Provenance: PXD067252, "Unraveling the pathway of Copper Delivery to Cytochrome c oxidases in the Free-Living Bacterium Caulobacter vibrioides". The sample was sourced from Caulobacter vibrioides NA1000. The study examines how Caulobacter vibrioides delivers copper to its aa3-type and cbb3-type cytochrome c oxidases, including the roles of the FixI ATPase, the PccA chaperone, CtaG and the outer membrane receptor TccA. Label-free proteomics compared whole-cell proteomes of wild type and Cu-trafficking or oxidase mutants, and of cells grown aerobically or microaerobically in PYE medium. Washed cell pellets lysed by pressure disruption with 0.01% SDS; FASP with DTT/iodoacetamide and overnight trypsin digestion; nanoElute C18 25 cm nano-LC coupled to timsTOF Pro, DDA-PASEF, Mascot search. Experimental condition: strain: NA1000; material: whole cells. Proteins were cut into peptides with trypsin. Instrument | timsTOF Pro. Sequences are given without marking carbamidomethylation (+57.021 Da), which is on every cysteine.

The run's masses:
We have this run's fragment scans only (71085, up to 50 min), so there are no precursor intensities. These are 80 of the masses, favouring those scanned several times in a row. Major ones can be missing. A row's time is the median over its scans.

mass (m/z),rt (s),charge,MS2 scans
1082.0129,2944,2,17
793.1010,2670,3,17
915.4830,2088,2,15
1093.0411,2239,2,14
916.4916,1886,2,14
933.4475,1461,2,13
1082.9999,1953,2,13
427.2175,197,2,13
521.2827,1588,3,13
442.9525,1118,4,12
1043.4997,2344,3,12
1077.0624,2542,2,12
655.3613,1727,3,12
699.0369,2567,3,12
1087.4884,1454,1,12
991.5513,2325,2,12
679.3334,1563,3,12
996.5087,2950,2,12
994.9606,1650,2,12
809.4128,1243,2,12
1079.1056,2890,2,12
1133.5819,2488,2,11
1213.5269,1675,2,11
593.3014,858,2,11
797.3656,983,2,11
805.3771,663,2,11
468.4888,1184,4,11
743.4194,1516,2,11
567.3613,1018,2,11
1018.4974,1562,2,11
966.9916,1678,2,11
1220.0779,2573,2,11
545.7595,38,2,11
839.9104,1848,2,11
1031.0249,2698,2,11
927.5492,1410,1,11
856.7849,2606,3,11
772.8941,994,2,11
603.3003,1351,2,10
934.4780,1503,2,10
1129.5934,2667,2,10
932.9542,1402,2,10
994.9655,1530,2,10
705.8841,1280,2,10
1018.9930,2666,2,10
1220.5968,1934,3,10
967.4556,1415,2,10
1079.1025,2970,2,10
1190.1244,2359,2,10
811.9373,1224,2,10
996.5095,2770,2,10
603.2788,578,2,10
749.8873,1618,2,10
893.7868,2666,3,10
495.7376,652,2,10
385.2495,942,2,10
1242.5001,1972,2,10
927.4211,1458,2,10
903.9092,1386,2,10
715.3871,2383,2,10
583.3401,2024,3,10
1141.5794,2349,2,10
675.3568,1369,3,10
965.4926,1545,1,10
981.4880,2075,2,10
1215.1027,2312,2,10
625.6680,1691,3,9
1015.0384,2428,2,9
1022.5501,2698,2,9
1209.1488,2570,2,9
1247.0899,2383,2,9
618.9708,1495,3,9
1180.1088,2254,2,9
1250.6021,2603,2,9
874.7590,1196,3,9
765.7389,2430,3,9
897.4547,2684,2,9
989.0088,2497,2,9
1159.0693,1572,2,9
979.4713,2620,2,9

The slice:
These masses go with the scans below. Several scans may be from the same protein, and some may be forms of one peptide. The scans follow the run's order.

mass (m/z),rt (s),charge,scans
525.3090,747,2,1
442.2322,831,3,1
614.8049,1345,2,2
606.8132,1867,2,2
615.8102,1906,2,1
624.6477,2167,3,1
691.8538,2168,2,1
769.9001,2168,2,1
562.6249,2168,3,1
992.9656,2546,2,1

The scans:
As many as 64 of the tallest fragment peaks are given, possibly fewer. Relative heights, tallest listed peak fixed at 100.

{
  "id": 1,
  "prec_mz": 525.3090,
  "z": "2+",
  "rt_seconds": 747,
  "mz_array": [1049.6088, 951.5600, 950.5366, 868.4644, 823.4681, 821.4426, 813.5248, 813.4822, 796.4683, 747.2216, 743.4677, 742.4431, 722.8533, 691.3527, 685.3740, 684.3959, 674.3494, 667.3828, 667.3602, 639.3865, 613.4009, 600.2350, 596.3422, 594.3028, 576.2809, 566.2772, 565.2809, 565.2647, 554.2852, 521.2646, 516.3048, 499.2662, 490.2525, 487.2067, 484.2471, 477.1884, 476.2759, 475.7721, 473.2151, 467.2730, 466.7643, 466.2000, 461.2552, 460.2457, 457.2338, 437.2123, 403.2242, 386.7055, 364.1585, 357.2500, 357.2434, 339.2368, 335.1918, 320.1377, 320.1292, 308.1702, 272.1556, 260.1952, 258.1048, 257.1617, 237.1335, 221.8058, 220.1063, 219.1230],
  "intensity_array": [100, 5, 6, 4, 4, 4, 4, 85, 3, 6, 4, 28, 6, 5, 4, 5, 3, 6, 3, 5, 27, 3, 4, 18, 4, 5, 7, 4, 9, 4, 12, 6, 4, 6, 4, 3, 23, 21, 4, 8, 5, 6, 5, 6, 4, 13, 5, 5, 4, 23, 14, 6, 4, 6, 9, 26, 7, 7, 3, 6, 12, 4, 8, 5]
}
What it could be: {"VHAEGAKPLK": "99%"}
Source protein: Transporter, major facilitator superfamily (CCNA_01548, A0A0H3C8D4)
Interpreted peaks: 219.1230 -> b(2)-H2O; 237.1335 -> b(2); 257.1617 -> int(GAK); 258.1048 -> int(AEG); 260.1952 -> y(2); 308.1702 -> b(3); 339.2368 -> y(3)-H2O; 357.2500 -> y(3); 386.7055 -> b(8)-H2O^2+; 437.2123 -> b(4); 466.7643 -> y(9)-H2O^2+; 475.7721 -> y(9)^2+; 476.2759 -> y(9)^2+ isotope; 516.3048 -> parent-H2O^2+; 613.4009 -> y(6); 742.4431 -> y(7); 813.4822 -> y(8); 950.5366 -> y(9); 1049.6088 -> parent

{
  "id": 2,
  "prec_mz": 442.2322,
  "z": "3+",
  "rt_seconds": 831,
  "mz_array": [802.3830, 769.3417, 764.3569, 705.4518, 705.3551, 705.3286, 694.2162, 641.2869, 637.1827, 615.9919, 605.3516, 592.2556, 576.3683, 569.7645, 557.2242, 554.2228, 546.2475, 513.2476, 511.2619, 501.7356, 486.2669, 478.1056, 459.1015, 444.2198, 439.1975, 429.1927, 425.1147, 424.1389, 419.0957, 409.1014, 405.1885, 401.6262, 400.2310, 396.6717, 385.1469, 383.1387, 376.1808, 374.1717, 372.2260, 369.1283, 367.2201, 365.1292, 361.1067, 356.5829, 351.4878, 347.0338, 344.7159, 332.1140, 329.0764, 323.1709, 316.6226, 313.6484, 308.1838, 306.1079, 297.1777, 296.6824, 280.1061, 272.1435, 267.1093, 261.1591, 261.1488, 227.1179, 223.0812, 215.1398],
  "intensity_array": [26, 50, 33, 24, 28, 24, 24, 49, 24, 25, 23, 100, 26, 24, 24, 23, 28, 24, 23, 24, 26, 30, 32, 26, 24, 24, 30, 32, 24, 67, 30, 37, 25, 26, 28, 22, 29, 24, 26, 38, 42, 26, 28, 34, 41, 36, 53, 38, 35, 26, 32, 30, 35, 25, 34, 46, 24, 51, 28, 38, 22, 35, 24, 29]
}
What it could be: {"KTHGPVLSEDNK": "90%"}
Source protein: NADH-quinone oxidoreductase subunit D (nuoD, Q9A6X4)
Interpreted peaks: 261.1488 -> b(5)^2+; 261.1591 -> y(2); 367.2201 -> b(7)^2+; 376.1808 -> y(3); 592.2556 -> y(5); 705.3286 -> y(6)

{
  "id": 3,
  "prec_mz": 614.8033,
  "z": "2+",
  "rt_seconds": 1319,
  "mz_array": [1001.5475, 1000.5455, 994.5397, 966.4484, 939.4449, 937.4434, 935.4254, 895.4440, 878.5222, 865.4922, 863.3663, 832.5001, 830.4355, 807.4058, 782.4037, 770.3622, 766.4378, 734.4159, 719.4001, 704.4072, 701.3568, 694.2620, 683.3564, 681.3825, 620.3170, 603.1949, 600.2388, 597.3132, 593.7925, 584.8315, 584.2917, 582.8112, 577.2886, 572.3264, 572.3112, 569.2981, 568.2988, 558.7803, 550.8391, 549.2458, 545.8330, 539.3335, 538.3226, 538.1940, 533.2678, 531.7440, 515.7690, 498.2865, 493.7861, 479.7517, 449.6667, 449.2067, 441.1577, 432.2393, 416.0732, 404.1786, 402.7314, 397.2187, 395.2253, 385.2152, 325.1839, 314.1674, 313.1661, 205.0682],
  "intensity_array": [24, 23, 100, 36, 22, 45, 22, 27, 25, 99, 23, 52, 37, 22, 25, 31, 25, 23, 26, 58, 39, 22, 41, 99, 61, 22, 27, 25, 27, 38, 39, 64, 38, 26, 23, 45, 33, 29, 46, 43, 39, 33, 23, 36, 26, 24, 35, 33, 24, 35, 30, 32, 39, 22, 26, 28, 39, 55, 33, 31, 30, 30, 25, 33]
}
What it could be: {"SM[Oxidation]EALIHHFK": "90%"}
Source protein: NADH-quinone oxidoreductase subunit D (nuoD, Q9A6X4)
Interpreted peaks: 568.2988 -> y(4); 582.8112 -> parent-CH4SO^2+; 681.3825 -> y(5); 865.4922 -> y(7); 935.4254 -> b(8); 994.5397 -> y(8)

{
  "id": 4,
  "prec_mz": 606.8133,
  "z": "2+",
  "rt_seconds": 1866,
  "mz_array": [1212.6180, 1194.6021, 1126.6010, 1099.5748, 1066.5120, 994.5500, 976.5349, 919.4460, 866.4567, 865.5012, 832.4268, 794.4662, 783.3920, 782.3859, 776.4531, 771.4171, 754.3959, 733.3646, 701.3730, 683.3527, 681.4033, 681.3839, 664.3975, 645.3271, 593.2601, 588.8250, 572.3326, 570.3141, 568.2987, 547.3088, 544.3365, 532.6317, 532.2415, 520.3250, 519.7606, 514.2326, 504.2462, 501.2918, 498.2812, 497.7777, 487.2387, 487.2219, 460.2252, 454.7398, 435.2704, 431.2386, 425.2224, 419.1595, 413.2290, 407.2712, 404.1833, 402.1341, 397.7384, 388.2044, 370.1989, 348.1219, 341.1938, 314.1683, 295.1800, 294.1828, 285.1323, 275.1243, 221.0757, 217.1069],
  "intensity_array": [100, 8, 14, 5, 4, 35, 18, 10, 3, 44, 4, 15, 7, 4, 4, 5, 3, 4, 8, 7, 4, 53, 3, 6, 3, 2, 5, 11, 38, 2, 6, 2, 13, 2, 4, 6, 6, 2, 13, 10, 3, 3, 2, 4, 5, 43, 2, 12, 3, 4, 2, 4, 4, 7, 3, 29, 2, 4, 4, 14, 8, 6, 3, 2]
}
Against scan 3, this peptide measures about 15.98 Da lighter. The peaks in common include that scan's y(4), y(5), y(7) and y(8). Moved by the same mass: scan 3's b(8) to 919.4460.
What it could be: {"SMEALIHHFK": "99%"}
Source protein: NADH-quinone oxidoreductase subunit D (nuoD, Q9A6X4)
Interpreted peaks: 275.1243 -> int(HH); 285.1323 -> int(HF); 294.1828 -> y(2); 314.1683 -> int(EAL); 341.1938 -> y(5)^2+; 348.1219 -> b(3); 397.7384 -> y(6)^2+; 413.2290 -> y(3)-H2O; 419.1595 -> b(4); 431.2386 -> y(3); 435.2704 -> int(ALIH); 460.2252 -> b(8)^2+; 497.7777 -> y(8)^2+; 501.2918 -> int(LIHH); 504.2462 -> a(5); 514.2326 -> b(5)-H2O; 532.2415 -> b(5); 568.2987 -> y(4); 645.3271 -> b(6); 681.3839 -> y(5); 754.3959 -> a(7); 782.3859 -> b(7); 794.4662 -> y(6); 865.5012 -> y(7); 919.4460 -> b(8); 976.5349 -> y(8)-H2O; 994.5500 -> y(8); 1066.5120 -> b(9); 1212.6180 -> parent

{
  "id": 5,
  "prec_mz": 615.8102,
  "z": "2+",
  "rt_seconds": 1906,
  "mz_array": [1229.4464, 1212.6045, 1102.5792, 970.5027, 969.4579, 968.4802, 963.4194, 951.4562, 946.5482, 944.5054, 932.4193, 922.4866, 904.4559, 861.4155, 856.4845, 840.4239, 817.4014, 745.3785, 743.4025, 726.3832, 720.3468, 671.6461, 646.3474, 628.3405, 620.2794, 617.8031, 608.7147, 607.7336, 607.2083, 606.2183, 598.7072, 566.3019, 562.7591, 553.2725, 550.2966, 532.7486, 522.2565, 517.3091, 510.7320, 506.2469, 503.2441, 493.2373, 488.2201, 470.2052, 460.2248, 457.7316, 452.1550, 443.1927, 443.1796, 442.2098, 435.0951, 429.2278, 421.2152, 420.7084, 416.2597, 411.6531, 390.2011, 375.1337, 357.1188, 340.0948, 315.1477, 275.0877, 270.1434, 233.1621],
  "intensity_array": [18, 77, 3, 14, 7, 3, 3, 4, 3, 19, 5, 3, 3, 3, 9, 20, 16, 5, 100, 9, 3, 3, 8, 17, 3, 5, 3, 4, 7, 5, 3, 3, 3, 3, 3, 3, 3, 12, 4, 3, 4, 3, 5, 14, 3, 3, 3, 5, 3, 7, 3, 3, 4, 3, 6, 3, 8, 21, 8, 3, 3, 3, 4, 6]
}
What it could be: {"QMDIPETLQR": "99%"}
Source protein: Tryptophan halogenase (CCNA_02898, A0A0H3CA91)
Interpreted peaks: 357.1188 -> b(3)-H2O; 375.1337 -> b(3); 416.2597 -> y(3); 460.2248 -> a(4); 470.2052 -> b(4)-H2O; 488.2201 -> b(4); 517.3091 -> y(4); 628.3405 -> y(5)-H2O; 646.3474 -> y(5); 726.3832 -> y(6)-NH3; 743.4025 -> y(6); 856.4845 -> y(7)

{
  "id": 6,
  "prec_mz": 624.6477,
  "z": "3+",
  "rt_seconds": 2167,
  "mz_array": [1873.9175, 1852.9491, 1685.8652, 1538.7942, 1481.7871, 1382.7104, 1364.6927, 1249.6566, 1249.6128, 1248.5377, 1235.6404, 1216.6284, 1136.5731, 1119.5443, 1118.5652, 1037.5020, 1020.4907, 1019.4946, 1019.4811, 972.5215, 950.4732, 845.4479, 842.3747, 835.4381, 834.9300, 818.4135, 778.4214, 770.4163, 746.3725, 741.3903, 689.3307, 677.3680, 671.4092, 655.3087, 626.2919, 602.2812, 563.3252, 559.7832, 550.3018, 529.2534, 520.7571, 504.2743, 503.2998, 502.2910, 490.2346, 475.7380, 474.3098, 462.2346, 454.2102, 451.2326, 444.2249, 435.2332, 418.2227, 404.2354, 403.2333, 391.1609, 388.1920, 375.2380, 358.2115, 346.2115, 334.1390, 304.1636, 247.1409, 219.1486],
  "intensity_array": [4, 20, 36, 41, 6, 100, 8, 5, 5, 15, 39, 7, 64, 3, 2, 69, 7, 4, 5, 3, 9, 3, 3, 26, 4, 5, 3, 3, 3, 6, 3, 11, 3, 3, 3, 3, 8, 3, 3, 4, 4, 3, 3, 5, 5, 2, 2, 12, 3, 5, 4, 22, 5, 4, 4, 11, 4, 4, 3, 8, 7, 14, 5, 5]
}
What it could be: {"GEFGVFVVSDGTNKPYR": "99%"}
Source protein: NADH-quinone oxidoreductase subunit D (nuoD, Q9A6X4)
Interpreted peaks: 304.1636 -> int(FGV); 334.1390 -> b(3); 346.2115 -> int(VFV); 391.1609 -> b(4); 403.2333 -> int(GVFV); 418.2227 -> y(7)^2+; 435.2332 -> y(3); 451.2326 -> int(FGVF); 462.2346 -> a(5); 475.7380 -> y(8)^2+; 490.2346 -> b(5); 559.7832 -> y(10)-H2O^2+; 563.3252 -> y(4); 677.3680 -> y(5); 741.3903 -> y(13)^2+; 778.4214 -> y(6); 818.4135 -> y(7)-NH3; 834.9300 -> y(15)-NH3^2+; 835.4381 -> b(8); 950.4732 -> y(8); 1019.4811 -> b(10)-H2O; 1019.4946 -> y(9)-H2O; 1020.4907 -> y(9)-NH3; 1037.5020 -> b(10); 1118.5652 -> y(10)-H2O; 1119.5443 -> y(10)-NH3; 1136.5731 -> y(10); 1235.6404 -> y(11); 1364.6927 -> y(12)-H2O; 1382.7104 -> y(12); 1481.7871 -> y(13); 1538.7942 -> y(14); 1685.8652 -> y(15)

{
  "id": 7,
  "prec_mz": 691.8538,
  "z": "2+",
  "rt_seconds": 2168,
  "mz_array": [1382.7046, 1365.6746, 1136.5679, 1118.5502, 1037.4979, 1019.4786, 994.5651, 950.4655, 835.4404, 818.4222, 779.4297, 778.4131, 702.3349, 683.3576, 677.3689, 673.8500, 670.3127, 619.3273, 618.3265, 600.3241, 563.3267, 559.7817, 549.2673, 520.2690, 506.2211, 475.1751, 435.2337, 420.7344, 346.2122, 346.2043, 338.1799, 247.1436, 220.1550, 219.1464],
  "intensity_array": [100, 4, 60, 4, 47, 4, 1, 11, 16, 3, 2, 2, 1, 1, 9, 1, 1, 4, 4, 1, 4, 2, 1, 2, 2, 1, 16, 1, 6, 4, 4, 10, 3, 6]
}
Relative to scan 6, the neutral mass is about 489.23 Da lighter. The peaks in common include that scan's y(3), y(4), y(5), y(6), y(8) and y(10). Shifted by that mass: scan 6's b(8) to 346.2122 (b(3) here).
What it could be: {"FVVSDGTNKPYR": "99%"}
Source protein: NADH-quinone oxidoreductase subunit D (nuoD, Q9A6X4)
Interpreted peaks: 219.1464 -> a(2); 247.1436 -> b(2); 338.1799 -> y(2); 346.2122 -> b(3); 435.2337 -> y(3); 559.7817 -> y(10)-H2O^2+; 563.3267 -> y(4); 618.3265 -> y(11)^2+; 677.3689 -> y(5); 778.4131 -> y(6); 818.4222 -> y(7)-NH3; 835.4404 -> y(7); 950.4655 -> y(8); 1019.4786 -> y(9)-H2O; 1037.4979 -> y(9); 1118.5502 -> y(10)-H2O; 1136.5679 -> y(10); 1382.7046 -> parent

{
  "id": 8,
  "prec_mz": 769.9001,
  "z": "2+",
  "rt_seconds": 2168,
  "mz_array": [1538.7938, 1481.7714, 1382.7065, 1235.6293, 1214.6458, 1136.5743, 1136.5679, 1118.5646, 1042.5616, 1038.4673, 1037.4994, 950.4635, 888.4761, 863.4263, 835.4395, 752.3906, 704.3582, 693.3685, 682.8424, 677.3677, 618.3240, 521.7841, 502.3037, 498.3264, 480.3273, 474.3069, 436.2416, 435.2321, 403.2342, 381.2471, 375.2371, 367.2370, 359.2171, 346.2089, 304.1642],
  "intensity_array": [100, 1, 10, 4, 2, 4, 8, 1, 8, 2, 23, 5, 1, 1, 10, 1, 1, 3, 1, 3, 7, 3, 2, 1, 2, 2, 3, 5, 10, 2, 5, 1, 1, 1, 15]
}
Against scan 7, this peptide measures about 156.09 Da heavier. Shared peaks include that scan's y(3), y(5), y(7), y(8), y(9), y(10) and y(11)^2+. Moved by the same mass: scan 7's b(2) to 403.2342 (b(4) here), b(3) to 502.3037 (b(5) here).
What it could be: {"GVFVVSDGTNKPYR": "99%"}
Source protein: NADH-quinone oxidoreductase subunit D (nuoD, Q9A6X4)
Interpreted peaks: 304.1642 -> b(3); 346.2089 -> int(VFV); 375.2371 -> a(4); 403.2342 -> b(4); 435.2321 -> y(3); 474.3069 -> a(5); 502.3037 -> b(5); 618.3240 -> y(11)^2+; 677.3677 -> y(5); 682.8424 -> b(13)^2+; 704.3582 -> b(7); 835.4395 -> y(7); 950.4635 -> y(8); 1037.4994 -> y(9); 1118.5646 -> y(10)-H2O; 1136.5679 -> y(10); 1235.6293 -> y(11); 1382.7065 -> y(12); 1481.7714 -> y(13); 1538.7938 -> parent

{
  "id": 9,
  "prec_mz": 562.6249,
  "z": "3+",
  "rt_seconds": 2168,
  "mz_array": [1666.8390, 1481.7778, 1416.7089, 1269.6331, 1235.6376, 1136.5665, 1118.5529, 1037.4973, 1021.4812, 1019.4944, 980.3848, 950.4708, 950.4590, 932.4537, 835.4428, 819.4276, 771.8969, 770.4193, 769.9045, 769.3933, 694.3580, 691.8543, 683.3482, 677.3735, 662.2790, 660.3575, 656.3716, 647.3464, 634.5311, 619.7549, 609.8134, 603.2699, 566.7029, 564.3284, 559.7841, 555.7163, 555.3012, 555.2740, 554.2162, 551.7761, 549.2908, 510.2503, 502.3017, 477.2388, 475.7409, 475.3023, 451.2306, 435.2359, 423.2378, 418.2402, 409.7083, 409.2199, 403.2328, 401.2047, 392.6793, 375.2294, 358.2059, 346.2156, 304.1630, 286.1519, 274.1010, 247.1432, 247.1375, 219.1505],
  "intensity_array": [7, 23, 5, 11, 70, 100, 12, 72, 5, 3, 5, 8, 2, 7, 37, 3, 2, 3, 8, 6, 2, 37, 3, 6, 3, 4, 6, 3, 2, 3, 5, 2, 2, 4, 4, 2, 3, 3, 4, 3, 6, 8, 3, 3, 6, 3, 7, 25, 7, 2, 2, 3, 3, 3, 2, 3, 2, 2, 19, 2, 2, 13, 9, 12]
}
Compared with scan 8, the neutral mass is about 147.07 Da heavier. The peaks in common include that scan's y(3), y(5), y(7), y(8), y(9), y(10), y(11) and y(13). Moved by the same mass, divided by the ion's charge: scan 8's b(3) to 451.2306 (b(4) here), y(11)^2+ to 691.8543 (y(12)^2+ here).
What it could be: {"FGVFVVSDGTNKPYR": "99%"}
Source protein: NADH-quinone oxidoreductase subunit D (nuoD, Q9A6X4)
Interpreted peaks: 219.1505 -> int(VF-CO); 247.1432 -> int(VF); 274.1010 -> int(DGT); 286.1519 -> b(3)-H2O; 304.1630 -> b(3); 346.2156 -> int(VFV); 401.2047 -> int(VVSD); 403.2328 -> int(GVFV); 409.2199 -> y(7)-H2O^2+; 409.7083 -> y(7)-NH3^2+; 423.2378 -> a(4); 435.2359 -> y(3); 451.2306 -> b(4); 475.7409 -> y(8)^2+; 510.2503 -> y(9)-H2O^2+; 559.7841 -> y(10)-H2O^2+; 609.8134 -> y(11)-NH3^2+; 660.3575 -> y(5)-NH3; 677.3735 -> y(5); 683.3482 -> y(12)-NH3^2+; 691.8543 -> y(12)^2+; 769.9045 -> y(14)^2+; 835.4428 -> y(7); 932.4537 -> y(8)-H2O; 950.4708 -> y(8); 1019.4944 -> y(9)-H2O; 1037.4973 -> y(9); 1118.5529 -> y(10)-H2O; 1136.5665 -> y(10); 1235.6376 -> y(11); 1481.7778 -> y(13)

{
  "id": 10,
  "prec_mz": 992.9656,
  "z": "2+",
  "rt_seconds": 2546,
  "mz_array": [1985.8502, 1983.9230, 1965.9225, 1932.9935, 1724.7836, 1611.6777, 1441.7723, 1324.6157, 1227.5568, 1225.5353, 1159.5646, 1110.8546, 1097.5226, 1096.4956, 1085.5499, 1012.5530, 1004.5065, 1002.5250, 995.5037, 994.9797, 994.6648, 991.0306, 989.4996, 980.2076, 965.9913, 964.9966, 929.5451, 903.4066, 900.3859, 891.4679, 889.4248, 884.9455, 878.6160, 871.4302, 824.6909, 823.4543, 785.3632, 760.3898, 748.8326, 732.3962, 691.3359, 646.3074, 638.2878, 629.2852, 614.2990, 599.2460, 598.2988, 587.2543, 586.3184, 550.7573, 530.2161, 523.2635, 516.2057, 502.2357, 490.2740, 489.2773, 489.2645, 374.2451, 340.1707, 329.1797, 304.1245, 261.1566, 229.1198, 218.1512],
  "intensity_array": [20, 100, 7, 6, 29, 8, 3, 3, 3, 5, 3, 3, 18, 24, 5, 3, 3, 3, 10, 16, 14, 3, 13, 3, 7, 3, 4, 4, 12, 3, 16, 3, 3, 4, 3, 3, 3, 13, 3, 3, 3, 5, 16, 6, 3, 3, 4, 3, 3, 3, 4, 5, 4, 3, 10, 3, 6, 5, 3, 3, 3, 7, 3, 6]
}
What it could be: not identified

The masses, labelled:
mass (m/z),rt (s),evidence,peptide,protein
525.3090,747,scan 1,VHAEGAKPLK,"Transporter, major facilitator superfamily (A0A0H3C8D4)"
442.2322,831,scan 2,KTHGPVLSEDNK,nuoD
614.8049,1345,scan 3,SM[Oxidation]EALIHHFK,nuoD
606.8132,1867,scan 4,SMEALIHHFK,nuoD
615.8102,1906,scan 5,QMDIPETLQR,Tryptophan halogenase (A0A0H3CA91)
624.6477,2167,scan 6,GEFGVFVVSDGTNKPYR,nuoD
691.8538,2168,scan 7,FVVSDGTNKPYR,nuoD
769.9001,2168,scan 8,GVFVVSDGTNKPYR,nuoD
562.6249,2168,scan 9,FGVFVVSDGTNKPYR,nuoD
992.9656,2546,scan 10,unassigned,-

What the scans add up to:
- Scans 2, 3, 4, 6, 7, 8 and 9: 6 peptides of NADH-quinone oxidoreductase subunit D (nuoD, Q9A6X4). These scans cover residues 286-297, 309-318 and 340-356 of its 398 residues.